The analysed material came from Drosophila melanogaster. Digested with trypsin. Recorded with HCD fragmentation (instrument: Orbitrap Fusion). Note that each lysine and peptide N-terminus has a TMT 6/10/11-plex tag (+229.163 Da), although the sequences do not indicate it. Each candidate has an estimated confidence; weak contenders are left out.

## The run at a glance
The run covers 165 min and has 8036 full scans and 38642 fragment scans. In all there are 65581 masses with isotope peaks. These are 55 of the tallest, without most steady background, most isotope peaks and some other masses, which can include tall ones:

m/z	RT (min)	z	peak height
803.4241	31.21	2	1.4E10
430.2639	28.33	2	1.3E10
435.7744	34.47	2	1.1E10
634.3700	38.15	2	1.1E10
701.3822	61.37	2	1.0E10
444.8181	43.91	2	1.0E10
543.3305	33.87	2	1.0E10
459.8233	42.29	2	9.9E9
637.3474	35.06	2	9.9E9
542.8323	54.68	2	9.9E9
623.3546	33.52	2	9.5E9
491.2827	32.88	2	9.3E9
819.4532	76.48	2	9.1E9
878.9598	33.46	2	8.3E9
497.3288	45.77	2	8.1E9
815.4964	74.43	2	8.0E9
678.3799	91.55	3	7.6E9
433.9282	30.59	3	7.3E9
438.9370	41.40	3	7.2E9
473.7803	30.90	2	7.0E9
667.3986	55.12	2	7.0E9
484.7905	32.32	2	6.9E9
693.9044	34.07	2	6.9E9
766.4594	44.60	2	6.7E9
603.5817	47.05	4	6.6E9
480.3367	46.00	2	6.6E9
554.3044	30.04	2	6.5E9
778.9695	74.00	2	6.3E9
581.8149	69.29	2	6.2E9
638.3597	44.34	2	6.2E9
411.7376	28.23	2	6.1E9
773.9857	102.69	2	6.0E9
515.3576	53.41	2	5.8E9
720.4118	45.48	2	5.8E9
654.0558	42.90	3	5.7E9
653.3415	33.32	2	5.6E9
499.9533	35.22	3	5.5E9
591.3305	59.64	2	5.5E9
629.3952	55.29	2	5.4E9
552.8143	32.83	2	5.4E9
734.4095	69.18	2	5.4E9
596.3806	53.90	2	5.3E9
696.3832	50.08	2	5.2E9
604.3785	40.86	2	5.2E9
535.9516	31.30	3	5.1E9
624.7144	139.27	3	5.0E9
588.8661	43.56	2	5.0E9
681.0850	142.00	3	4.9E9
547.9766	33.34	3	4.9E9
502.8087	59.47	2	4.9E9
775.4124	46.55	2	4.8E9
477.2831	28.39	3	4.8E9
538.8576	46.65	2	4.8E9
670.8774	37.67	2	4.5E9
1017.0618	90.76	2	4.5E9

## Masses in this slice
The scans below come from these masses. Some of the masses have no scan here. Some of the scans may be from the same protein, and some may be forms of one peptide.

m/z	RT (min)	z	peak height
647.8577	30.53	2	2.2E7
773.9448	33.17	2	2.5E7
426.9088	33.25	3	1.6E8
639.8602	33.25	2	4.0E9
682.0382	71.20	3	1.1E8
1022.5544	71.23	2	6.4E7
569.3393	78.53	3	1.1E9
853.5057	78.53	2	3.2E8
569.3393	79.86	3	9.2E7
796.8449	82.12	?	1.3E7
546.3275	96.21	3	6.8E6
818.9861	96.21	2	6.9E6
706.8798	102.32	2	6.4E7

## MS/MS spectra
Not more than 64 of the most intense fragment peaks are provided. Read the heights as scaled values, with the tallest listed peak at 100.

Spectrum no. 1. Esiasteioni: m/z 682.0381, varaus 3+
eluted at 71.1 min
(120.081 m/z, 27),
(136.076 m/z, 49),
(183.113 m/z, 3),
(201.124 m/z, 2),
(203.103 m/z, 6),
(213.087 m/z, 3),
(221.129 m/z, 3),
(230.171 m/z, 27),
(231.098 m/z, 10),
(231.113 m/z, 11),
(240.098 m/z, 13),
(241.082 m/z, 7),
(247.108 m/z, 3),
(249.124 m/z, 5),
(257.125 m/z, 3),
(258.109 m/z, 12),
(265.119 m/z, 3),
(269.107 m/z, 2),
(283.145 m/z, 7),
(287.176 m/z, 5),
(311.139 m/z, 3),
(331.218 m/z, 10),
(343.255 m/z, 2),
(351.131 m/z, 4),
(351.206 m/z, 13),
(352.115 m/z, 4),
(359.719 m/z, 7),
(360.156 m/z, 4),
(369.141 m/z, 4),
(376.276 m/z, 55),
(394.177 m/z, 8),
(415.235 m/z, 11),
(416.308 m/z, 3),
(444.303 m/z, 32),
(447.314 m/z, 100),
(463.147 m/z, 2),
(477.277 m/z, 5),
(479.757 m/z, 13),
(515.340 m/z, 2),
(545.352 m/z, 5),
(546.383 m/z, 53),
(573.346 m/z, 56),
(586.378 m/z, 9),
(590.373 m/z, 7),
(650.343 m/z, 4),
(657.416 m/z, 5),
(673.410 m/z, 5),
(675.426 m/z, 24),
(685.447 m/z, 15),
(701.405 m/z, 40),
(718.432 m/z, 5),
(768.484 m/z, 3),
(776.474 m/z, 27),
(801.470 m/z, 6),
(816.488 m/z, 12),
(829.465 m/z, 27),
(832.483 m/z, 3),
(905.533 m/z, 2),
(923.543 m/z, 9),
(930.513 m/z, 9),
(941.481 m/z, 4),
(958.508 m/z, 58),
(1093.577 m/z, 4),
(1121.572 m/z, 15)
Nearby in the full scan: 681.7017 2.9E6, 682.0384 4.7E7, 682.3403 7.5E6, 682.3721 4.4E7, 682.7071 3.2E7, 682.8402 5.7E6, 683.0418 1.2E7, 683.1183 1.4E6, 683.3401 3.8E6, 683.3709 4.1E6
What it could be:
- TLEQQEYFTEVAK [confident, 99%]
Protein: Ankyrin (Ank, Q24241)
Peak assignments:
(120.081 m/z, 27) <F immonium>,
(136.076 m/z, 49) <Y immonium>,
(183.113 m/z, 3) <?>,
(201.124 m/z, 2) <?>,
(203.103 m/z, 6) <internal TE-CO>,
(213.087 m/z, 3) <internal TE-H2O>,
(221.129 m/z, 3) <internal FT-CO>,
(230.171 m/z, 27) <whole tag>,
(231.098 m/z, 10) <internal TE>,
(231.113 m/z, 11) <internal FT-H2O>,
(240.098 m/z, 13) <internal EQ-H2O>,
(241.082 m/z, 7) <?>,
(247.108 m/z, 3) <?>,
(249.124 m/z, 5) <internal FT>,
(257.125 m/z, 3) <internal QQ>,
(258.109 m/z, 12) <internal EQ>,
(265.119 m/z, 3) <?>,
(269.107 m/z, 2) <?>,
(283.145 m/z, 7) <internal YF-CO>,
(287.176 m/z, 5) <?>,
(311.139 m/z, 3) <internal YF>,
(331.218 m/z, 10) <b1>,
(343.255 m/z, 2) <?>,
(351.131 m/z, 4) <?>,
(351.206 m/z, 13) <?>,
(352.115 m/z, 4) <?>,
(359.719 m/z, 7) <?>,
(360.156 m/z, 4) <?>,
(369.141 m/z, 4) <?>,
(376.276 m/z, 55) <y1>,
(394.177 m/z, 8) <?>,
(415.235 m/z, 11) <?>,
(416.308 m/z, 3) <a2>,
(444.303 m/z, 32) <b2>,
(447.314 m/z, 100) <y2>,
(463.147 m/z, 2) <?>,
(477.277 m/z, 5) <?>,
(479.757 m/z, 13) <?>,
(515.340 m/z, 2) <?>,
(545.352 m/z, 5) <a3>,
(546.383 m/z, 53) <y3>,
(573.346 m/z, 56) <b3>,
(586.378 m/z, 9) <?>,
(590.373 m/z, 7) <?>,
(650.343 m/z, 4) <?>,
(657.416 m/z, 5) <y4-H2O>,
(673.410 m/z, 5) <a4>,
(675.426 m/z, 24) <y4>,
(685.447 m/z, 15) <?>,
(701.405 m/z, 40) <b4>,
(718.432 m/z, 5) <?>,
(768.484 m/z, 3) <?>,
(776.474 m/z, 27) <y5>,
(801.470 m/z, 6) <a5>,
(816.488 m/z, 12) <?>,
(829.465 m/z, 27) <b5>,
(832.483 m/z, 3) <?>,
(905.533 m/z, 2) <y6-H2O>,
(923.543 m/z, 9) <y6>,
(930.513 m/z, 9) <a6>,
(941.481 m/z, 4) <b6-NH3>,
(958.508 m/z, 58) <b6>,
(1093.577 m/z, 4) <a7>,
(1121.572 m/z, 15) <b7>

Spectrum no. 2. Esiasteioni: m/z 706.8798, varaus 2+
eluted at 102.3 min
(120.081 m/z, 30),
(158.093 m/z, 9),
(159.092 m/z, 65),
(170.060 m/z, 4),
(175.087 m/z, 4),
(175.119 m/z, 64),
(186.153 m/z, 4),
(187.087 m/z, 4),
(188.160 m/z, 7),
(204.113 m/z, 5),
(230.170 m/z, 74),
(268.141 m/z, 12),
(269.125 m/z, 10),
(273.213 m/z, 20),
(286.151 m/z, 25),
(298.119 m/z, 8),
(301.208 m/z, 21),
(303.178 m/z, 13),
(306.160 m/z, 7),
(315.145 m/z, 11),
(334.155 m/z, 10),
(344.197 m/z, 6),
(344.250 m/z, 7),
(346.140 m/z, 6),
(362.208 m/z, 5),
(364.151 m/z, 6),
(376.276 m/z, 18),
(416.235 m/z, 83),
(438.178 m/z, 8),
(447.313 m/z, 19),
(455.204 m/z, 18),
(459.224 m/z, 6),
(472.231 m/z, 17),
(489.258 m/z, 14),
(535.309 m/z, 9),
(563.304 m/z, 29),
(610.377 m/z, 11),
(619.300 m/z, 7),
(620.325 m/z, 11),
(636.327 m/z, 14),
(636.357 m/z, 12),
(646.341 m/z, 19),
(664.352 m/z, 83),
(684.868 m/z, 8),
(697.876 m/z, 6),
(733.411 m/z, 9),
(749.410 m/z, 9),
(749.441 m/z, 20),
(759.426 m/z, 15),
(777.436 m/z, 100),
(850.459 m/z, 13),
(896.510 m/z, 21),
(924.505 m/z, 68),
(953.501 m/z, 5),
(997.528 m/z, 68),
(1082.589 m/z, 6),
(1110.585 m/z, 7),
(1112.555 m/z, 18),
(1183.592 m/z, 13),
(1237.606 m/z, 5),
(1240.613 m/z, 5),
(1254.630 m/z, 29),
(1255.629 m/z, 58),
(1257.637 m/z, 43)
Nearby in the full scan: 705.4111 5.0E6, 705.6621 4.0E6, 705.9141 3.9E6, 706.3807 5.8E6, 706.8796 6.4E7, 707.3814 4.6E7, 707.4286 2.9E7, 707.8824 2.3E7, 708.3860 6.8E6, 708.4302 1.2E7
What it could be:
- ADFTLFWQR [confident, 99%]
Protein: Eukaryotic translation initiation factor 3 subunit K (eIF3k, Q9W2D9)
Peak assignments:
(120.081 m/z, 30) <F immonium>,
(158.093 m/z, 9) <y1-NH3>,
(159.092 m/z, 65) <W immonium>,
(170.060 m/z, 4) <?>,
(175.087 m/z, 4) <?>,
(175.119 m/z, 64) <y1>,
(186.153 m/z, 4) <?>,
(187.087 m/z, 4) <?>,
(188.160 m/z, 7) <?>,
(204.113 m/z, 5) <?>,
(230.170 m/z, 74) <whole tag>,
(268.141 m/z, 12) <?>,
(269.125 m/z, 10) <?>,
(273.213 m/z, 20) <a1>,
(286.151 m/z, 25) <y2-NH3>,
(298.119 m/z, 8) <?>,
(301.208 m/z, 21) <b1>,
(303.178 m/z, 13) <y2>,
(306.160 m/z, 7) <internal FW-CO>,
(315.145 m/z, 11) <internal WQ>,
(334.155 m/z, 10) <internal FW>,
(344.197 m/z, 6) <internal FTL-H2O>,
(344.250 m/z, 7) <?>,
(346.140 m/z, 6) <internal DFT-H2O>,
(362.208 m/z, 5) <internal FTL>,
(364.151 m/z, 6) <internal DFT>,
(376.276 m/z, 18) <?>,
(416.235 m/z, 83) <b2>,
(438.178 m/z, 8) <?>,
(447.313 m/z, 19) <?>,
(455.204 m/z, 18) <?>,
(459.224 m/z, 6) <?>,
(472.231 m/z, 17) <y3-NH3>,
(489.258 m/z, 14) <y3>,
(535.309 m/z, 9) <a3>,
(563.304 m/z, 29) <b3>,
(610.377 m/z, 11) <?>,
(619.300 m/z, 7) <y4-NH3>,
(620.325 m/z, 11) <?>,
(636.327 m/z, 14) <y4>,
(636.357 m/z, 12) <a4>,
(646.341 m/z, 19) <b4-H2O>,
(664.352 m/z, 83) <b4>,
(684.868 m/z, 8) <?>,
(697.876 m/z, 6) <precursor-H2O(2+)>,
(733.411 m/z, 9) <?>,
(749.410 m/z, 9) <y5>,
(749.441 m/z, 20) <a5>,
(759.426 m/z, 15) <b5-H2O>,
(777.436 m/z, 100) <b5>,
(850.459 m/z, 13) <y6>,
(896.510 m/z, 21) <a6>,
(924.505 m/z, 68) <b6>,
(953.501 m/z, 5) <?>,
(997.528 m/z, 68) <y7>,
(1082.589 m/z, 6) <a7>,
(1110.585 m/z, 7) <b7>,
(1112.555 m/z, 18) <y8>,
(1183.592 m/z, 13) <?>,
(1237.606 m/z, 5) <?>,
(1240.613 m/z, 5) <?>,
(1254.630 m/z, 29) <?>,
(1255.629 m/z, 58) <?>,
(1257.637 m/z, 43) <?>

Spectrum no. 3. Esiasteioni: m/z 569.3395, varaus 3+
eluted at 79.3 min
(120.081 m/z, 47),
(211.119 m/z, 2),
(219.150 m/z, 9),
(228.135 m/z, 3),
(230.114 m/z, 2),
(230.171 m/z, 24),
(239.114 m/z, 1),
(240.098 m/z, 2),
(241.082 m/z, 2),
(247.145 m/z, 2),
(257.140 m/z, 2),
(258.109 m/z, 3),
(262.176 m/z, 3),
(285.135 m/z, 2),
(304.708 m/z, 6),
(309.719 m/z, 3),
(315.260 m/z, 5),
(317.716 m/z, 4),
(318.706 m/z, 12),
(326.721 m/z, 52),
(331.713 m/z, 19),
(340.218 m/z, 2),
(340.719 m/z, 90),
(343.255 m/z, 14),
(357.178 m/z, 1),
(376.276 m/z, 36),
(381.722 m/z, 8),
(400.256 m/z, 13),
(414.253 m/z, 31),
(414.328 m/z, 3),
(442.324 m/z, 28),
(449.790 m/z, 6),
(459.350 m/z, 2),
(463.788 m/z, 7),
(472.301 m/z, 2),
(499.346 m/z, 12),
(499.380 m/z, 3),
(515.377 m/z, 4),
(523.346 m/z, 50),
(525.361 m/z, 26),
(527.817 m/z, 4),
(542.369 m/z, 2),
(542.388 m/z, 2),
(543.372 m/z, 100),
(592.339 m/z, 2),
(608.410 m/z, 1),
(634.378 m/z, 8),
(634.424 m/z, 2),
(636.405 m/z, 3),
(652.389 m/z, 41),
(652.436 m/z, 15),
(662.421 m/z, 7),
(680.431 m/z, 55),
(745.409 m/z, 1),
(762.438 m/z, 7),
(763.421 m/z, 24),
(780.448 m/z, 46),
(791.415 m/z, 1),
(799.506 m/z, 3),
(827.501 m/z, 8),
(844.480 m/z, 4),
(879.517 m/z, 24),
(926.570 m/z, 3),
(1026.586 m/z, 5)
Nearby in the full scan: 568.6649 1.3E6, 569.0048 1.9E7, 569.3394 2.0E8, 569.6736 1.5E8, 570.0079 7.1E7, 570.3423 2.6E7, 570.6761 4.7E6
What it could be:
- LVTHFVQEFK [confident, 99%]
Protein: Heat shock 70 kDa protein cognate 4 (Hsc70-4, P11147)
Peak assignments:
(120.081 m/z, 47) <F immonium>,
(211.119 m/z, 2) <internal TH-CO>,
(219.150 m/z, 9) <internal FV-CO>,
(228.135 m/z, 3) <internal VQ>,
(230.114 m/z, 2) <internal QE-CO>,
(230.171 m/z, 24) <whole tag>,
(239.114 m/z, 1) <internal TH>,
(240.098 m/z, 2) <internal QE-H2O>,
(241.082 m/z, 2) <?>,
(247.145 m/z, 2) <internal FV>,
(257.140 m/z, 2) <internal HF-CO>,
(258.109 m/z, 3) <internal QE>,
(262.176 m/z, 3) <y2(2+)>,
(285.135 m/z, 2) <internal HF>,
(304.708 m/z, 6) <?>,
(309.719 m/z, 3) <?>,
(315.260 m/z, 5) <a1>,
(317.716 m/z, 4) <?>,
(318.706 m/z, 12) <?>,
(326.721 m/z, 52) <?>,
(331.713 m/z, 19) <b4-H2O(2+)>,
(340.218 m/z, 2) <?>,
(340.719 m/z, 90) <b4(2+)>,
(343.255 m/z, 14) <b1>,
(357.178 m/z, 1) <internal VQE>,
(376.276 m/z, 36) <y1>,
(381.722 m/z, 8) <y4-H2O(2+)>,
(400.256 m/z, 13) <?>,
(414.253 m/z, 31) <b5(2+)>,
(414.328 m/z, 3) <a2>,
(442.324 m/z, 28) <b2>,
(449.790 m/z, 6) <?>,
(459.350 m/z, 2) <?>,
(463.788 m/z, 7) <b6(2+)>,
(472.301 m/z, 2) <?>,
(499.346 m/z, 12) <?>,
(499.380 m/z, 3) <?>,
(515.377 m/z, 4) <a3>,
(523.346 m/z, 50) <y2>,
(525.361 m/z, 26) <b3-H2O>,
(527.817 m/z, 4) <b7(2+)>,
(542.369 m/z, 2) <?>,
(542.388 m/z, 2) <?>,
(543.372 m/z, 100) <b3>,
(592.339 m/z, 2) <b8(2+)>,
(608.410 m/z, 1) <?>,
(634.378 m/z, 8) <y3-H2O>,
(634.424 m/z, 2) <?>,
(636.405 m/z, 3) <?>,
(652.389 m/z, 41) <y3>,
(652.436 m/z, 15) <a4>,
(662.421 m/z, 7) <b4-H2O>,
(680.431 m/z, 55) <b4>,
(745.409 m/z, 1) <?>,
(762.438 m/z, 7) <y4-H2O>,
(763.421 m/z, 24) <y4-NH3>,
(780.448 m/z, 46) <y4>,
(791.415 m/z, 1) <?>,
(799.506 m/z, 3) <a5>,
(827.501 m/z, 8) <b5>,
(844.480 m/z, 4) <?>,
(879.517 m/z, 24) <y5>,
(926.570 m/z, 3) <b6>,
(1026.586 m/z, 5) <y6>

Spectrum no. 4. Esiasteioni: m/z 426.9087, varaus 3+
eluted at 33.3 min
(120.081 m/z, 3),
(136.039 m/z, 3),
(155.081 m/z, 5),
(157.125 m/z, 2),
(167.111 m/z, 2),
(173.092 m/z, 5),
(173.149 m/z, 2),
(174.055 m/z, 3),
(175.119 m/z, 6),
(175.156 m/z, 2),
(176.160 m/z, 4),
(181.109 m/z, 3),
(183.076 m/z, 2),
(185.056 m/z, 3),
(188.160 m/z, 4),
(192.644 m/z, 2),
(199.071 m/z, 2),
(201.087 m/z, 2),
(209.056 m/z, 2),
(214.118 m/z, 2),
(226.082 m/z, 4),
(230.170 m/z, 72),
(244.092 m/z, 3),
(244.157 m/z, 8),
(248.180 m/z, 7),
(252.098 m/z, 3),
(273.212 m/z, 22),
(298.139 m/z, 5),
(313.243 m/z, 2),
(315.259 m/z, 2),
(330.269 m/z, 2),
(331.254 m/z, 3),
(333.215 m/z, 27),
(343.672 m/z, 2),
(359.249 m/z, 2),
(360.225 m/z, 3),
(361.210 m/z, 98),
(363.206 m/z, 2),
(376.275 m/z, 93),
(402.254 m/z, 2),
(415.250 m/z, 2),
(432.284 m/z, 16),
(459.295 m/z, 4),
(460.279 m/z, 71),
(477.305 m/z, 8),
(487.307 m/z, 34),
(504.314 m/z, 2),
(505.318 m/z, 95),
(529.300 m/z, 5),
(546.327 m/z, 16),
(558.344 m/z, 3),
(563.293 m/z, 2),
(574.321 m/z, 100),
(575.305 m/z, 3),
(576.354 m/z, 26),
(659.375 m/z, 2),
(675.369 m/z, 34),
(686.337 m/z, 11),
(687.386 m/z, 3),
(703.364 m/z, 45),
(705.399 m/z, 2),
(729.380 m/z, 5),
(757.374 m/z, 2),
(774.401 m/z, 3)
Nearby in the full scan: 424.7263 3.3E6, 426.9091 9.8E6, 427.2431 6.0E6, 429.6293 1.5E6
What it could be:
- MVNEAEK [confident, 99%]
Protein: Heat shock 70 kDa protein cognate 4 (Hsc70-4, P11147) (or a close relative)
Peak assignments:
(120.081 m/z, 3) <?>,
(136.039 m/z, 3) <?>,
(155.081 m/z, 5) <?>,
(157.125 m/z, 2) <?>,
(167.111 m/z, 2) <?>,
(173.092 m/z, 5) <internal EA-CO>,
(173.149 m/z, 2) <?>,
(174.055 m/z, 3) <?>,
(175.119 m/z, 6) <?>,
(175.156 m/z, 2) <?>,
(176.160 m/z, 4) <?>,
(181.109 m/z, 3) <?>,
(183.076 m/z, 2) <internal EA-H2O>,
(185.056 m/z, 3) <?>,
(188.160 m/z, 4) <?>,
(192.644 m/z, 2) <?>,
(199.071 m/z, 2) <?>,
(201.087 m/z, 2) <internal EA>,
(209.056 m/z, 2) <?>,
(214.118 m/z, 2) <internal VN>,
(226.082 m/z, 4) <internal NE-H2O>,
(230.170 m/z, 72) <whole tag>,
(244.092 m/z, 3) <internal NE>,
(244.157 m/z, 8) <y2-H2O(2+)>,
(248.180 m/z, 7) <?>,
(252.098 m/z, 3) <?>,
(273.212 m/z, 22) <?>,
(298.139 m/z, 5) <?>,
(313.243 m/z, 2) <?>,
(315.259 m/z, 2) <?>,
(330.269 m/z, 2) <?>,
(331.254 m/z, 3) <?>,
(333.215 m/z, 27) <a1>,
(343.672 m/z, 2) <?>,
(359.249 m/z, 2) <y1-NH3>,
(360.225 m/z, 3) <?>,
(361.210 m/z, 98) <b1>,
(363.206 m/z, 2) <?>,
(376.275 m/z, 93) <y1>,
(402.254 m/z, 2) <?>,
(415.250 m/z, 2) <?>,
(432.284 m/z, 16) <a2>,
(459.295 m/z, 4) <?>,
(460.279 m/z, 71) <b2>,
(477.305 m/z, 8) <?>,
(487.307 m/z, 34) <y2-H2O>,
(504.314 m/z, 2) <?>,
(505.318 m/z, 95) <y2>,
(529.300 m/z, 5) <?>,
(546.327 m/z, 16) <a3>,
(558.344 m/z, 3) <y3-H2O>,
(563.293 m/z, 2) <?>,
(574.321 m/z, 100) <b3>,
(575.305 m/z, 3) <?>,
(576.354 m/z, 26) <y3>,
(659.375 m/z, 2) <?>,
(675.369 m/z, 34) <a4>,
(686.337 m/z, 11) <b4-NH3>,
(687.386 m/z, 3) <y4-H2O>,
(703.364 m/z, 45) <b4>,
(705.399 m/z, 2) <y4>,
(729.380 m/z, 5) <?>,
(757.374 m/z, 2) <b5-NH3>,
(774.401 m/z, 3) <b5>

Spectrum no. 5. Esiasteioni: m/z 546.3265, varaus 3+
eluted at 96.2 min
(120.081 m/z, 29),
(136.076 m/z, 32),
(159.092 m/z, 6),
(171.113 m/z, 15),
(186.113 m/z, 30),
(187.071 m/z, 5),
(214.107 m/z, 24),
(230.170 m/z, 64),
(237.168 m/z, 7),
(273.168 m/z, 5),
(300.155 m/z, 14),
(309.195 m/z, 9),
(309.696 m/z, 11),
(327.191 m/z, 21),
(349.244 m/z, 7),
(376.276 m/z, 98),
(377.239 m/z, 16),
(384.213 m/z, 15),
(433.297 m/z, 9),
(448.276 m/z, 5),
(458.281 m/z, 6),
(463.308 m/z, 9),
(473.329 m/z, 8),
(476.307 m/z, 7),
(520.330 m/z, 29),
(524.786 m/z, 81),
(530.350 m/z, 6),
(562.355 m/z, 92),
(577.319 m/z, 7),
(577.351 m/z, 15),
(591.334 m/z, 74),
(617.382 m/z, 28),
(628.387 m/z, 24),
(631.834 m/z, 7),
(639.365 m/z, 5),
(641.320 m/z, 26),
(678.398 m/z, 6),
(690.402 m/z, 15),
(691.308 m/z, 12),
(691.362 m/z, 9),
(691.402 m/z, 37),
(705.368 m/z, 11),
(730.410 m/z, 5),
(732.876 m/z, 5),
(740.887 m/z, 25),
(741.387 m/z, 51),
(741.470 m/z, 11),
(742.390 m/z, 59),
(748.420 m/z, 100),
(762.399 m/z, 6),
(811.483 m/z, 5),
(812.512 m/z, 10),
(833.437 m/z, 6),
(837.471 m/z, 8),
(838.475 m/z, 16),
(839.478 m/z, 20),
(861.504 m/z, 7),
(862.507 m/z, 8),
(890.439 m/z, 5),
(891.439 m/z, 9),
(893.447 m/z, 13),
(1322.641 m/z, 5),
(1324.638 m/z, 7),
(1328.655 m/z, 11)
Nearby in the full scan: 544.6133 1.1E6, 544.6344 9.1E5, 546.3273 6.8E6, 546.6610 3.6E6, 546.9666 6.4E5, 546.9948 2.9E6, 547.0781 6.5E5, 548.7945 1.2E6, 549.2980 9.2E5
What it could be:
- DLIGIAFTGSGK [confident, 98%]
Protein: ATP-dependent RNA helicase abstrakt (abs, Q9V3C0)
Peak assignments:
(120.081 m/z, 29) <F immonium>,
(136.076 m/z, 32) <?>,
(159.092 m/z, 6) <?>,
(171.113 m/z, 15) <?>,
(186.113 m/z, 30) <?>,
(187.071 m/z, 5) <?>,
(214.107 m/z, 24) <?>,
(230.170 m/z, 64) <whole tag>,
(237.168 m/z, 7) <?>,
(273.168 m/z, 5) <?>,
(300.155 m/z, 14) <?>,
(309.195 m/z, 9) <?>,
(309.696 m/z, 11) <?>,
(327.191 m/z, 21) <?>,
(349.244 m/z, 7) <?>,
(376.276 m/z, 98) <y1>,
(377.239 m/z, 16) <?>,
(384.213 m/z, 15) <?>,
(433.297 m/z, 9) <y2>,
(448.276 m/z, 5) <?>,
(458.281 m/z, 6) <b2>,
(463.308 m/z, 9) <?>,
(473.329 m/z, 8) <?>,
(476.307 m/z, 7) <?>,
(520.330 m/z, 29) <y3>,
(524.786 m/z, 81) <?>,
(530.350 m/z, 6) <?>,
(562.355 m/z, 92) <?>,
(577.319 m/z, 7) <?>,
(577.351 m/z, 15) <y4>,
(591.334 m/z, 74) <?>,
(617.382 m/z, 28) <?>,
(628.387 m/z, 24) <b4>,
(631.834 m/z, 7) <?>,
(639.365 m/z, 5) <?>,
(641.320 m/z, 26) <?>,
(678.398 m/z, 6) <y5>,
(690.402 m/z, 15) <?>,
(691.308 m/z, 12) <?>,
(691.362 m/z, 9) <?>,
(691.402 m/z, 37) <?>,
(705.368 m/z, 11) <?>,
(730.410 m/z, 5) <?>,
(732.876 m/z, 5) <?>,
(740.887 m/z, 25) <?>,
(741.387 m/z, 51) <?>,
(741.470 m/z, 11) <b5>,
(742.390 m/z, 59) <?>,
(748.420 m/z, 100) <?>,
(762.399 m/z, 6) <?>,
(811.483 m/z, 5) <?>,
(812.512 m/z, 10) <b6>,
(833.437 m/z, 6) <?>,
(837.471 m/z, 8) <?>,
(838.475 m/z, 16) <?>,
(839.478 m/z, 20) <?>,
(861.504 m/z, 7) <?>,
(862.507 m/z, 8) <?>,
(890.439 m/z, 5) <?>,
(891.439 m/z, 9) <?>,
(893.447 m/z, 13) <?>,
(1322.641 m/z, 5) <?>,
(1324.638 m/z, 7) <?>,
(1328.655 m/z, 11) <?>

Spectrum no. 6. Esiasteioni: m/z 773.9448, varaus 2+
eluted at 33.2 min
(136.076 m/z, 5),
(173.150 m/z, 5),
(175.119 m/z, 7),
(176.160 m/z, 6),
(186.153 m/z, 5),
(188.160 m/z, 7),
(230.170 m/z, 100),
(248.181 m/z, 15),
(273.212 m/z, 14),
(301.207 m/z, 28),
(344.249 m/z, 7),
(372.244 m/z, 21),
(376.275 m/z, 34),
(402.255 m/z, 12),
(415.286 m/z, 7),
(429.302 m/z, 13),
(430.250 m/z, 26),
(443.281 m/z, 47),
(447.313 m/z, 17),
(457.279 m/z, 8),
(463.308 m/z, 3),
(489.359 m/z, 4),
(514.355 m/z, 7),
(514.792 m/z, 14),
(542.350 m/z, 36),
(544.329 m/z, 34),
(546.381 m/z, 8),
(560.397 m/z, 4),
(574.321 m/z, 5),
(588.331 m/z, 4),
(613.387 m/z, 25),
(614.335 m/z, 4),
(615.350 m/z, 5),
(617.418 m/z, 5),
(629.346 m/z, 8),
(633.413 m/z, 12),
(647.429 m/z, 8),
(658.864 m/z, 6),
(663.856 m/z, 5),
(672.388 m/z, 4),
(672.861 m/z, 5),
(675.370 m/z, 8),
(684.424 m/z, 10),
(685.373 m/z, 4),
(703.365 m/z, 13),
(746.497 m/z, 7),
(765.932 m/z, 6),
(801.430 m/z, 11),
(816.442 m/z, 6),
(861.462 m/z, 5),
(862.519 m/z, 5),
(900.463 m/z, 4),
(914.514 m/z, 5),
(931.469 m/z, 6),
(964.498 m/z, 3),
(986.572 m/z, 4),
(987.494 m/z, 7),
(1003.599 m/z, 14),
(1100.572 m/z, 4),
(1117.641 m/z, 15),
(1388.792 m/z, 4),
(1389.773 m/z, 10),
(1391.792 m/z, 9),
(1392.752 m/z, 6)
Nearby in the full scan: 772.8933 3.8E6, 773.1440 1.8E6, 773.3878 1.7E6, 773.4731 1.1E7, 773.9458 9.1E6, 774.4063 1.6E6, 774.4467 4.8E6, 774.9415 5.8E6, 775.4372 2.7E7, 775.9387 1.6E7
What it could be:
- AEPSASQSIAK [confident, 99%]
Protein: non-specific serine/threonine protein kinase (msn, Q9W002)
Peak assignments:
(136.076 m/z, 5) <?>,
(173.150 m/z, 5) <?>,
(175.119 m/z, 7) <?>,
(176.160 m/z, 6) <?>,
(186.153 m/z, 5) <?>,
(188.160 m/z, 7) <?>,
(230.170 m/z, 100) <whole tag>,
(248.181 m/z, 15) <?>,
(273.212 m/z, 14) <a1>,
(301.207 m/z, 28) <b1>,
(344.249 m/z, 7) <?>,
(372.244 m/z, 21) <?>,
(376.275 m/z, 34) <y1>,
(402.255 m/z, 12) <a2>,
(415.286 m/z, 7) <?>,
(429.302 m/z, 13) <y2-H2O>,
(430.250 m/z, 26) <b2>,
(443.281 m/z, 47) <?>,
(447.313 m/z, 17) <y2>,
(457.279 m/z, 8) <?>,
(463.308 m/z, 3) <?>,
(489.359 m/z, 4) <?>,
(514.355 m/z, 7) <?>,
(514.792 m/z, 14) <?>,
(542.350 m/z, 36) <?>,
(544.329 m/z, 34) <?>,
(546.381 m/z, 8) <?>,
(560.397 m/z, 4) <y3>,
(574.321 m/z, 5) <?>,
(588.331 m/z, 4) <?>,
(613.387 m/z, 25) <?>,
(614.335 m/z, 4) <b4>,
(615.350 m/z, 5) <?>,
(617.418 m/z, 5) <?>,
(629.346 m/z, 8) <?>,
(633.413 m/z, 12) <?>,
(647.429 m/z, 8) <y4>,
(658.864 m/z, 6) <?>,
(663.856 m/z, 5) <?>,
(672.388 m/z, 4) <?>,
(672.861 m/z, 5) <?>,
(675.370 m/z, 8) <?>,
(684.424 m/z, 10) <?>,
(685.373 m/z, 4) <b5>,
(703.365 m/z, 13) <?>,
(746.497 m/z, 7) <?>,
(765.932 m/z, 6) <?>,
(801.430 m/z, 11) <?>,
(816.442 m/z, 6) <?>,
(861.462 m/z, 5) <?>,
(862.519 m/z, 5) <y6>,
(900.463 m/z, 4) <b7>,
(914.514 m/z, 5) <?>,
(931.469 m/z, 6) <?>,
(964.498 m/z, 3) <?>,
(986.572 m/z, 4) <?>,
(987.494 m/z, 7) <b8>,
(1003.599 m/z, 14) <?>,
(1100.572 m/z, 4) <b9>,
(1117.641 m/z, 15) <y9>,
(1388.792 m/z, 4) <?>,
(1389.773 m/z, 10) <?>,
(1391.792 m/z, 9) <?>,
(1392.752 m/z, 6) <?>

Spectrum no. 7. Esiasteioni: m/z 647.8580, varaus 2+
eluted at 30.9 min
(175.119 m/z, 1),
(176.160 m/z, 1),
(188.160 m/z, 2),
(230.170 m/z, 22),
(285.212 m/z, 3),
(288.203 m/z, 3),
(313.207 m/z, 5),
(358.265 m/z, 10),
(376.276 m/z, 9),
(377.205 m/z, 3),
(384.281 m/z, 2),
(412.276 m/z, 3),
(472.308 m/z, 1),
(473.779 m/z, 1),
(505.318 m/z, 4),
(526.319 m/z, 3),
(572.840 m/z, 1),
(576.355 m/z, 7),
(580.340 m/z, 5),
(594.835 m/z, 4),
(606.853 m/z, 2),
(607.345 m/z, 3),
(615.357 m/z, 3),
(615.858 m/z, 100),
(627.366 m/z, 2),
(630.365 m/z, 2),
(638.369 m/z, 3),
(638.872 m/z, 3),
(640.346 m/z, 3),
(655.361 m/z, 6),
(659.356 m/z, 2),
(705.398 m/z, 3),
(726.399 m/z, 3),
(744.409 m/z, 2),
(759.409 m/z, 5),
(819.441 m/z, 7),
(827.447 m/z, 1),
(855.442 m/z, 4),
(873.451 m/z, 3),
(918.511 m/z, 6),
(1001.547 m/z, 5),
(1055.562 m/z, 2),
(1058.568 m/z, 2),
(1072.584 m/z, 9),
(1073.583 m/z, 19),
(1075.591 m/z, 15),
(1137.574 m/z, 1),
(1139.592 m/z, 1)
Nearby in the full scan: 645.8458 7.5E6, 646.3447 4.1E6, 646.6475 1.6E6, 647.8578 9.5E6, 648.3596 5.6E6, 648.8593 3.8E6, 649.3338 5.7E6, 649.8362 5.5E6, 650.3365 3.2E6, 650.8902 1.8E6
Compared with scan 4, the neutral mass is about 16.00 Da heavier. Shared peaks include that scan's y1, y2, y3 and y4. Shifted by that mass: that scan's b1 to 377.21.
What it could be:
- M[Oxidation]VNEAEK [probable, 90%]
Protein: Heat shock 70 kDa protein cognate 4 (Hsc70-4, P11147) (or a close relative)
Peak assignments:
(175.119 m/z, 1) <?>,
(176.160 m/z, 1) <?>,
(188.160 m/z, 2) <?>,
(230.170 m/z, 22) <whole tag>,
(285.212 m/z, 3) <?>,
(288.203 m/z, 3) <?>,
(313.207 m/z, 5) <?>,
(358.265 m/z, 10) <y1-H2O>,
(376.276 m/z, 9) <y1>,
(377.205 m/z, 3) <b1>,
(384.281 m/z, 2) <?>,
(412.276 m/z, 3) <b2-CH4SO>,
(472.308 m/z, 1) <?>,
(473.779 m/z, 1) <?>,
(505.318 m/z, 4) <y2>,
(526.319 m/z, 3) <b3-CH4SO>,
(572.840 m/z, 1) <?>,
(576.355 m/z, 7) <y3>,
(580.340 m/z, 5) <?>,
(594.835 m/z, 4) <?>,
(606.853 m/z, 2) <?>,
(607.345 m/z, 3) <?>,
(615.357 m/z, 3) <?>,
(615.858 m/z, 100) <precursor-CH4SO(2+)>,
(627.366 m/z, 2) <?>,
(630.365 m/z, 2) <?>,
(638.369 m/z, 3) <?>,
(638.872 m/z, 3) <?>,
(640.346 m/z, 3) <?>,
(655.361 m/z, 6) <b4-CH4SO>,
(659.356 m/z, 2) <?>,
(705.398 m/z, 3) <y4>,
(726.399 m/z, 3) <b5-CH4SO>,
(744.409 m/z, 2) <?>,
(759.409 m/z, 5) <?>,
(819.441 m/z, 7) <y5>,
(827.447 m/z, 1) <?>,
(855.442 m/z, 4) <b6-CH4SO>,
(873.451 m/z, 3) <?>,
(918.511 m/z, 6) <y6>,
(1001.547 m/z, 5) <?>,
(1055.562 m/z, 2) <?>,
(1058.568 m/z, 2) <?>,
(1072.584 m/z, 9) <?>,
(1073.583 m/z, 19) <?>,
(1075.591 m/z, 15) <?>,
(1137.574 m/z, 1) <?>,
(1139.592 m/z, 1) <?>

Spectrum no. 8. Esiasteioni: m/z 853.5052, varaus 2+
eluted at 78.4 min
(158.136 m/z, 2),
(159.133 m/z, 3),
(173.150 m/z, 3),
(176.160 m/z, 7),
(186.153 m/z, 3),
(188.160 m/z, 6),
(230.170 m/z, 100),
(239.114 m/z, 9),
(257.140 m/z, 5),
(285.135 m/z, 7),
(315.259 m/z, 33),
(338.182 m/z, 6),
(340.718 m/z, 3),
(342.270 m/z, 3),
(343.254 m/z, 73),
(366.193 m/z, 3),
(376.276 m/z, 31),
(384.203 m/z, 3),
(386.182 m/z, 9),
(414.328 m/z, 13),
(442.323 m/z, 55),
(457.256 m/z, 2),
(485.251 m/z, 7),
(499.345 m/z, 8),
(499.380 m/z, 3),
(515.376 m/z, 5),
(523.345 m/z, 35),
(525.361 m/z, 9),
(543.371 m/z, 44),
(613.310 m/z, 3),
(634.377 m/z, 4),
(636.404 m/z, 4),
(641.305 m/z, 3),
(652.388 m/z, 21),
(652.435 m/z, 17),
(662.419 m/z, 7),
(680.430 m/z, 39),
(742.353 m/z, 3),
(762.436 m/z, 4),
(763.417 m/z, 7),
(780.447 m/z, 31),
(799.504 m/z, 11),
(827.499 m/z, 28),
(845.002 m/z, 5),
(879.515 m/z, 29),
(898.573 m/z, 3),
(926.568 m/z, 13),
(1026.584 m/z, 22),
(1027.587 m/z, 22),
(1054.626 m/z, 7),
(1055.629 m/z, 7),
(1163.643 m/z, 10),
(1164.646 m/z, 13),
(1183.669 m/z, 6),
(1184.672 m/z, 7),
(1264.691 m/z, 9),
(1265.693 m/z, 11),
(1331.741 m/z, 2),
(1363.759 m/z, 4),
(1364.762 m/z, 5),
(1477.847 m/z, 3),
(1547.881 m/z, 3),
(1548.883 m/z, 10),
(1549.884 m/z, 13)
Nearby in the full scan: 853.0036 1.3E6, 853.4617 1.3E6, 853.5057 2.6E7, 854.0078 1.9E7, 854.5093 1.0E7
The same neutral mass as scan 3, at another charge. Recurring here: scan 3's b5, b6, y1, y2, y3, y4, y5 and y6.
What it could be:
- LVTHFVQEFK [confident, 99%]
Protein: Heat shock 70 kDa protein cognate 4 (Hsc70-4, P11147)
Peak assignments:
(158.136 m/z, 2) <?>,
(159.133 m/z, 3) <?>,
(173.150 m/z, 3) <?>,
(176.160 m/z, 7) <?>,
(186.153 m/z, 3) <?>,
(188.160 m/z, 6) <?>,
(230.170 m/z, 100) <whole tag>,
(239.114 m/z, 9) <internal TH>,
(257.140 m/z, 5) <internal HF-CO>,
(285.135 m/z, 7) <internal HF>,
(315.259 m/z, 33) <a1>,
(338.182 m/z, 6) <internal VTH>,
(340.718 m/z, 3) <?>,
(342.270 m/z, 3) <?>,
(343.254 m/z, 73) <b1>,
(366.193 m/z, 3) <?>,
(376.276 m/z, 31) <y1>,
(384.203 m/z, 3) <internal HFV>,
(386.182 m/z, 9) <internal THF>,
(414.328 m/z, 13) <a2>,
(442.323 m/z, 55) <b2>,
(457.256 m/z, 2) <?>,
(485.251 m/z, 7) <internal VTHF>,
(499.345 m/z, 8) <?>,
(499.380 m/z, 3) <?>,
(515.376 m/z, 5) <a3>,
(523.345 m/z, 35) <y2>,
(525.361 m/z, 9) <b3-H2O>,
(543.371 m/z, 44) <b3>,
(613.310 m/z, 3) <?>,
(634.377 m/z, 4) <y3-H2O>,
(636.404 m/z, 4) <?>,
(641.305 m/z, 3) <?>,
(652.388 m/z, 21) <y3>,
(652.435 m/z, 17) <a4>,
(662.419 m/z, 7) <b4-H2O>,
(680.430 m/z, 39) <b4>,
(742.353 m/z, 3) <?>,
(762.436 m/z, 4) <y4-H2O>,
(763.417 m/z, 7) <y4-NH3>,
(780.447 m/z, 31) <y4>,
(799.504 m/z, 11) <a5>,
(827.499 m/z, 28) <b5>,
(845.002 m/z, 5) <?>,
(879.515 m/z, 29) <y5>,
(898.573 m/z, 3) <a6>,
(926.568 m/z, 13) <b6>,
(1026.584 m/z, 22) <y6>,
(1027.587 m/z, 22) <y6 iso1>,
(1054.626 m/z, 7) <b7>,
(1055.629 m/z, 7) <b7 iso1>,
(1163.643 m/z, 10) <y7>,
(1164.646 m/z, 13) <y7 iso1>,
(1183.669 m/z, 6) <b8>,
(1184.672 m/z, 7) <b8 iso1>,
(1264.691 m/z, 9) <y8>,
(1265.693 m/z, 11) <y8 iso1>,
(1331.741 m/z, 2) <?>,
(1363.759 m/z, 4) <y9>,
(1364.762 m/z, 5) <y9 iso1>,
(1477.847 m/z, 3) <?>,
(1547.881 m/z, 3) <?>,
(1548.883 m/z, 10) <?>,
(1549.884 m/z, 13) <?>

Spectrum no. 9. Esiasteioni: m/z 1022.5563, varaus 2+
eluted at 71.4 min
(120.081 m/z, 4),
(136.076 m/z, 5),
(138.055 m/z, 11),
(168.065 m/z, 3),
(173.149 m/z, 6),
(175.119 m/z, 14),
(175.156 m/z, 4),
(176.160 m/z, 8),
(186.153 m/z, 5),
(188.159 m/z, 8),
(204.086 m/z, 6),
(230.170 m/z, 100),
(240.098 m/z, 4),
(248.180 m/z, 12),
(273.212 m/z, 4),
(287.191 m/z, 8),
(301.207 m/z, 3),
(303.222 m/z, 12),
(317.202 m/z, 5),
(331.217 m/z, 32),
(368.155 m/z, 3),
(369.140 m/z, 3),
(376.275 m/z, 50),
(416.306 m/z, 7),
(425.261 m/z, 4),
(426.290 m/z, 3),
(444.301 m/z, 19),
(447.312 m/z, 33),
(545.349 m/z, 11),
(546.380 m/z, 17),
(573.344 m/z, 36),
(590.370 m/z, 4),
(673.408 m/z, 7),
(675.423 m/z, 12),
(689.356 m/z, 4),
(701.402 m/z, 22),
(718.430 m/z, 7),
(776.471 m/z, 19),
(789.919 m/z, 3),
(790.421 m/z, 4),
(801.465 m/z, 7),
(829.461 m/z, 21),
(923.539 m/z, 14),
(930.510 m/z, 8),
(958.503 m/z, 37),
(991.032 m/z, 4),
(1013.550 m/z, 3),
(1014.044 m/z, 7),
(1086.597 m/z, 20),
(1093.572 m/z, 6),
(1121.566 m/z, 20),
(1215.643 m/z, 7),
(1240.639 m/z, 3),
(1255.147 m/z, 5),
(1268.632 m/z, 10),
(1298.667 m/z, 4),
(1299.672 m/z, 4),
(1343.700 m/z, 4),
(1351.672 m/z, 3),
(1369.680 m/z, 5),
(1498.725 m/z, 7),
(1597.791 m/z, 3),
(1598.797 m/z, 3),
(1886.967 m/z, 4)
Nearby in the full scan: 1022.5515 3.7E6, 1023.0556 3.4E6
The same neutral mass as scan 1, at another charge and at about the same time. The peaks in common include that scan's b6, b7, y1, y2, y3, y4, y5 and y6.
What it could be:
- TLEQQEYFTEVAK [confident, 99%]
Protein: Ankyrin (Ank, Q24241)
Peak assignments:
(120.081 m/z, 4) <F immonium>,
(136.076 m/z, 5) <Y immonium>,
(138.055 m/z, 11) <?>,
(168.065 m/z, 3) <?>,
(173.149 m/z, 6) <?>,
(175.119 m/z, 14) <?>,
(175.156 m/z, 4) <?>,
(176.160 m/z, 8) <?>,
(186.153 m/z, 5) <?>,
(188.159 m/z, 8) <?>,
(204.086 m/z, 6) <?>,
(230.170 m/z, 100) <whole tag>,
(240.098 m/z, 4) <?>,
(248.180 m/z, 12) <?>,
(273.212 m/z, 4) <?>,
(287.191 m/z, 8) <?>,
(301.207 m/z, 3) <?>,
(303.222 m/z, 12) <a1>,
(317.202 m/z, 5) <?>,
(331.217 m/z, 32) <b1>,
(368.155 m/z, 3) <?>,
(369.140 m/z, 3) <?>,
(376.275 m/z, 50) <y1>,
(416.306 m/z, 7) <a2>,
(425.261 m/z, 4) <?>,
(426.290 m/z, 3) <b2-H2O>,
(444.301 m/z, 19) <b2>,
(447.312 m/z, 33) <y2>,
(545.349 m/z, 11) <a3>,
(546.380 m/z, 17) <y3>,
(573.344 m/z, 36) <b3>,
(590.370 m/z, 4) <?>,
(673.408 m/z, 7) <a4>,
(675.423 m/z, 12) <y4>,
(689.356 m/z, 4) <?>,
(701.402 m/z, 22) <b4>,
(718.430 m/z, 7) <?>,
(776.471 m/z, 19) <y5>,
(789.919 m/z, 3) <?>,
(790.421 m/z, 4) <?>,
(801.465 m/z, 7) <a5>,
(829.461 m/z, 21) <b5>,
(923.539 m/z, 14) <y6>,
(930.510 m/z, 8) <a6>,
(958.503 m/z, 37) <b6>,
(991.032 m/z, 4) <?>,
(1013.550 m/z, 3) <precursor-H2O(2+)>,
(1014.044 m/z, 7) <precursor-NH3(2+)>,
(1086.597 m/z, 20) <y7>,
(1093.572 m/z, 6) <a7>,
(1121.566 m/z, 20) <b7>,
(1215.643 m/z, 7) <y8>,
(1240.639 m/z, 3) <a8>,
(1255.147 m/z, 5) <?>,
(1268.632 m/z, 10) <b8>,
(1298.667 m/z, 4) <?>,
(1299.672 m/z, 4) <?>,
(1343.700 m/z, 4) <y9>,
(1351.672 m/z, 3) <b9-H2O>,
(1369.680 m/z, 5) <b9>,
(1498.725 m/z, 7) <b10>,
(1597.791 m/z, 3) <b11>,
(1598.797 m/z, 3) <b11 iso1>,
(1886.967 m/z, 4) <?>

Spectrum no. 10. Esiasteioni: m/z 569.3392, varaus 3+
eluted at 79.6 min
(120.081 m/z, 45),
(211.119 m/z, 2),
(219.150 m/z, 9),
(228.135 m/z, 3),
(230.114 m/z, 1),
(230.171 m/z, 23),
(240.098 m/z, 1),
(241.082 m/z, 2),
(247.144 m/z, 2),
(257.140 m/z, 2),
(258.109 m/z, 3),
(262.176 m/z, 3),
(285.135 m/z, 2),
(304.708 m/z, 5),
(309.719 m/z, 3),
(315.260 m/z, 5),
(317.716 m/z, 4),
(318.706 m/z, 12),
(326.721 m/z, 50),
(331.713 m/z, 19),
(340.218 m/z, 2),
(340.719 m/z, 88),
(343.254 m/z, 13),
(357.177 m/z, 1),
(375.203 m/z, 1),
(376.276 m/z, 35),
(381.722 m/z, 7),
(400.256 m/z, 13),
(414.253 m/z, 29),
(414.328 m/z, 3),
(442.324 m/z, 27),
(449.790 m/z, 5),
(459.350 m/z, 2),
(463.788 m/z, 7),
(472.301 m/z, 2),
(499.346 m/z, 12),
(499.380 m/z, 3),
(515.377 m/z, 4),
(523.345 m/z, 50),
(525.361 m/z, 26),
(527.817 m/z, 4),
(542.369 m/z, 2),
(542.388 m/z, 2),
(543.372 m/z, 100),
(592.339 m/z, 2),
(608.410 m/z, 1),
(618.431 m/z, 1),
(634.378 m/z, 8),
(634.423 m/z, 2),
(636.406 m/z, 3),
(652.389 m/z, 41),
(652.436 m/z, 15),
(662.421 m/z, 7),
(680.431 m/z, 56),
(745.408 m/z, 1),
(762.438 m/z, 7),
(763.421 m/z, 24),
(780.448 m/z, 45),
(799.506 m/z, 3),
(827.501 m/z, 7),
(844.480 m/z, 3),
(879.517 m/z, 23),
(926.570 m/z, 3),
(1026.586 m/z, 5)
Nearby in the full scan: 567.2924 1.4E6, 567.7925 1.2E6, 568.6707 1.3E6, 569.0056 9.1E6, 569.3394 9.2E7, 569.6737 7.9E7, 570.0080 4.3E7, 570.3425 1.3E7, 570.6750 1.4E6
Same neutral mass as scan 8, in a different charge state. Recurring here: that scan's b5, b6, y1, y2, y3, y4, y5 and y6.
What it could be:
- LVTHFVQEFK [confident, 99%]
Protein: Heat shock 70 kDa protein cognate 4 (Hsc70-4, P11147)
Peak assignments:
(120.081 m/z, 45) <F immonium>,
(211.119 m/z, 2) <?>,
(219.150 m/z, 9) <internal FV-CO>,
(228.135 m/z, 3) <internal VQ>,
(230.114 m/z, 1) <internal QE-CO>,
(230.171 m/z, 23) <whole tag>,
(240.098 m/z, 1) <internal QE-H2O>,
(241.082 m/z, 2) <?>,
(247.144 m/z, 2) <internal FV>,
(257.140 m/z, 2) <internal HF-CO>,
(258.109 m/z, 3) <internal QE>,
(262.176 m/z, 3) <y2(2+)>,
(285.135 m/z, 2) <internal HF>,
(304.708 m/z, 5) <?>,
(309.719 m/z, 3) <?>,
(315.260 m/z, 5) <a1>,
(317.716 m/z, 4) <?>,
(318.706 m/z, 12) <?>,
(326.721 m/z, 50) <?>,
(331.713 m/z, 19) <b4-H2O(2+)>,
(340.218 m/z, 2) <?>,
(340.719 m/z, 88) <b4(2+)>,
(343.254 m/z, 13) <b1>,
(357.177 m/z, 1) <internal VQE>,
(375.203 m/z, 1) <internal FVQ>,
(376.276 m/z, 35) <y1>,
(381.722 m/z, 7) <y4-H2O(2+)>,
(400.256 m/z, 13) <?>,
(414.253 m/z, 29) <b5(2+)>,
(414.328 m/z, 3) <a2>,
(442.324 m/z, 27) <b2>,
(449.790 m/z, 5) <?>,
(459.350 m/z, 2) <?>,
(463.788 m/z, 7) <b6(2+)>,
(472.301 m/z, 2) <?>,
(499.346 m/z, 12) <?>,
(499.380 m/z, 3) <?>,
(515.377 m/z, 4) <a3>,
(523.345 m/z, 50) <y2>,
(525.361 m/z, 26) <b3-H2O>,
(527.817 m/z, 4) <b7(2+)>,
(542.369 m/z, 2) <?>,
(542.388 m/z, 2) <?>,
(543.372 m/z, 100) <b3>,
(592.339 m/z, 2) <b8(2+)>,
(608.410 m/z, 1) <?>,
(618.431 m/z, 1) <?>,
(634.378 m/z, 8) <y3-H2O>,
(634.423 m/z, 2) <?>,
(636.406 m/z, 3) <?>,
(652.389 m/z, 41) <y3>,
(652.436 m/z, 15) <a4>,
(662.421 m/z, 7) <b4-H2O>,
(680.431 m/z, 56) <b4>,
(745.408 m/z, 1) <?>,
(762.438 m/z, 7) <y4-H2O>,
(763.421 m/z, 24) <y4-NH3>,
(780.448 m/z, 45) <y4>,
(799.506 m/z, 3) <a5>,
(827.501 m/z, 7) <b5>,
(844.480 m/z, 3) <?>,
(879.517 m/z, 23) <y5>,
(926.570 m/z, 3) <b6>,
(1026.586 m/z, 5) <y6>

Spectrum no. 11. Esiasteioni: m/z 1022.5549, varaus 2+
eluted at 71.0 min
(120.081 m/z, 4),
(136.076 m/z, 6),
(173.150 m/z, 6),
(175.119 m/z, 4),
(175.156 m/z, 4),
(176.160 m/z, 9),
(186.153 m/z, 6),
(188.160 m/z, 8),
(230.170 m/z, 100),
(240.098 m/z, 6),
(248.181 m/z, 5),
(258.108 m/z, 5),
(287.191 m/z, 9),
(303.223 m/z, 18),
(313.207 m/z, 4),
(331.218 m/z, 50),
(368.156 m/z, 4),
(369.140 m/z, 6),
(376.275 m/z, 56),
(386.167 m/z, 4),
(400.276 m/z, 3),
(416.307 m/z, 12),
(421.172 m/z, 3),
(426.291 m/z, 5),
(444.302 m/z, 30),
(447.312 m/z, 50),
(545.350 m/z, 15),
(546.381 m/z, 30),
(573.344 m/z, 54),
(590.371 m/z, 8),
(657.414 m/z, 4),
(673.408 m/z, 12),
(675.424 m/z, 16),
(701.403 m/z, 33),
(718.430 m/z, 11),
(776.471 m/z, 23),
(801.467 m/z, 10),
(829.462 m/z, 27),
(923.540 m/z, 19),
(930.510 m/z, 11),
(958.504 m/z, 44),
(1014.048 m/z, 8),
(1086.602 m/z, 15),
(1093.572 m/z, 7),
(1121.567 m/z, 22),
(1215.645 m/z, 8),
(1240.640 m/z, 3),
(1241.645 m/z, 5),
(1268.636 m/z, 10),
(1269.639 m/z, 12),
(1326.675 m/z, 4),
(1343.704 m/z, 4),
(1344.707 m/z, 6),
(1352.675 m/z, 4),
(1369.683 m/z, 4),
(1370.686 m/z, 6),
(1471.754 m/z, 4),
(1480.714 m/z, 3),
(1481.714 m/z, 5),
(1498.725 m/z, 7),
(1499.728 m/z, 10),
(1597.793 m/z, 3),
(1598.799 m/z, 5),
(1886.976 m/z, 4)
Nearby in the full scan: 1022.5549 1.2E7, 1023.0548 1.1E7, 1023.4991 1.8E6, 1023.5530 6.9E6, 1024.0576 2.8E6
The same neutral mass as scan 1, in a different charge state and at about the same time. Shared peaks include scan 1's b6, b7, y1, y2, y3, y4, y5 and y6.
What it could be:
- TLEQQEYFTEVAK [confident, 99%]
Protein: Ankyrin (Ank, Q24241)
Peak assignments:
(120.081 m/z, 4) <F immonium>,
(136.076 m/z, 6) <Y immonium>,
(173.150 m/z, 6) <?>,
(175.119 m/z, 4) <?>,
(175.156 m/z, 4) <?>,
(176.160 m/z, 9) <?>,
(186.153 m/z, 6) <?>,
(188.160 m/z, 8) <?>,
(230.170 m/z, 100) <whole tag>,
(240.098 m/z, 6) <internal EQ-H2O>,
(248.181 m/z, 5) <?>,
(258.108 m/z, 5) <internal EQ>,
(287.191 m/z, 9) <?>,
(303.223 m/z, 18) <a1>,
(313.207 m/z, 4) <?>,
(331.218 m/z, 50) <b1>,
(368.156 m/z, 4) <internal EQQ-H2O>,
(369.140 m/z, 6) <?>,
(376.275 m/z, 56) <y1>,
(386.167 m/z, 4) <internal EQQ>,
(400.276 m/z, 3) <?>,
(416.307 m/z, 12) <a2>,
(421.172 m/z, 3) <internal QEY>,
(426.291 m/z, 5) <b2-H2O>,
(444.302 m/z, 30) <b2>,
(447.312 m/z, 50) <y2>,
(545.350 m/z, 15) <a3>,
(546.381 m/z, 30) <y3>,
(573.344 m/z, 54) <b3>,
(590.371 m/z, 8) <?>,
(657.414 m/z, 4) <y4-H2O>,
(673.408 m/z, 12) <a4>,
(675.424 m/z, 16) <y4>,
(701.403 m/z, 33) <b4>,
(718.430 m/z, 11) <?>,
(776.471 m/z, 23) <y5>,
(801.467 m/z, 10) <a5>,
(829.462 m/z, 27) <b5>,
(923.540 m/z, 19) <y6>,
(930.510 m/z, 11) <a6>,
(958.504 m/z, 44) <b6>,
(1014.048 m/z, 8) <precursor-NH3(2+)>,
(1086.602 m/z, 15) <y7>,
(1093.572 m/z, 7) <a7>,
(1121.567 m/z, 22) <b7>,
(1215.645 m/z, 8) <y8>,
(1240.640 m/z, 3) <a8>,
(1241.645 m/z, 5) <?>,
(1268.636 m/z, 10) <b8>,
(1269.639 m/z, 12) <b8 iso1>,
(1326.675 m/z, 4) <y9-NH3>,
(1343.704 m/z, 4) <y9>,
(1344.707 m/z, 6) <y9 iso1>,
(1352.675 m/z, 4) <?>,
(1369.683 m/z, 4) <b9>,
(1370.686 m/z, 6) <b9 iso1>,
(1471.754 m/z, 4) <y10>,
(1480.714 m/z, 3) <b10-H2O>,
(1481.714 m/z, 5) <b10-H2O iso1>,
(1498.725 m/z, 7) <b10>,
(1499.728 m/z, 10) <b10 iso1>,
(1597.793 m/z, 3) <b11>,
(1598.799 m/z, 5) <b11 iso1>,
(1886.976 m/z, 4) <?>

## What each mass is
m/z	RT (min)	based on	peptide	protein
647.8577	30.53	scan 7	M[Oxidation]VNEAEK	Hsc70-4 (or a close relative)
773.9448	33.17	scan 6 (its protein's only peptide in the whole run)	AEPSASQSIAK	msn (rests on one peptide)
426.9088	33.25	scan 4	MVNEAEK	Hsc70-4 (or a close relative)
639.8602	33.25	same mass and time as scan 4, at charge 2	MVNEAEK	Hsc70-4 (or a close relative)
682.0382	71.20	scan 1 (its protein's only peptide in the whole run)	TLEQQEYFTEVAK	Ank (rests on one peptide)
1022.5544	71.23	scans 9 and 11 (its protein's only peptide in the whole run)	TLEQQEYFTEVAK	Ank (rests on one peptide)
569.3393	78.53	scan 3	LVTHFVQEFK	Hsc70-4
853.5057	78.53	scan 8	LVTHFVQEFK	Hsc70-4
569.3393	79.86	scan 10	LVTHFVQEFK	Hsc70-4
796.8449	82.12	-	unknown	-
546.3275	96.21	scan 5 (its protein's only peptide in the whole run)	DLIGIAFTGSGK	abs (rests on one peptide)
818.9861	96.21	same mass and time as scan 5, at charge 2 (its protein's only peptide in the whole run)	DLIGIAFTGSGK	abs (rests on one peptide)
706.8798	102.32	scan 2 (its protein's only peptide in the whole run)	ADFTLFWQR	eIF3k (rests on one peptide)

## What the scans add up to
- Scans 3, 4, 7, 8 and 10: 2 peptides of Heat shock 70 kDa protein cognate 4 (Hsc70-4, P11147). These scans cover residues 237-246 and 518-524 of its 651 residues. 1 of the peptides could also come from a close relative.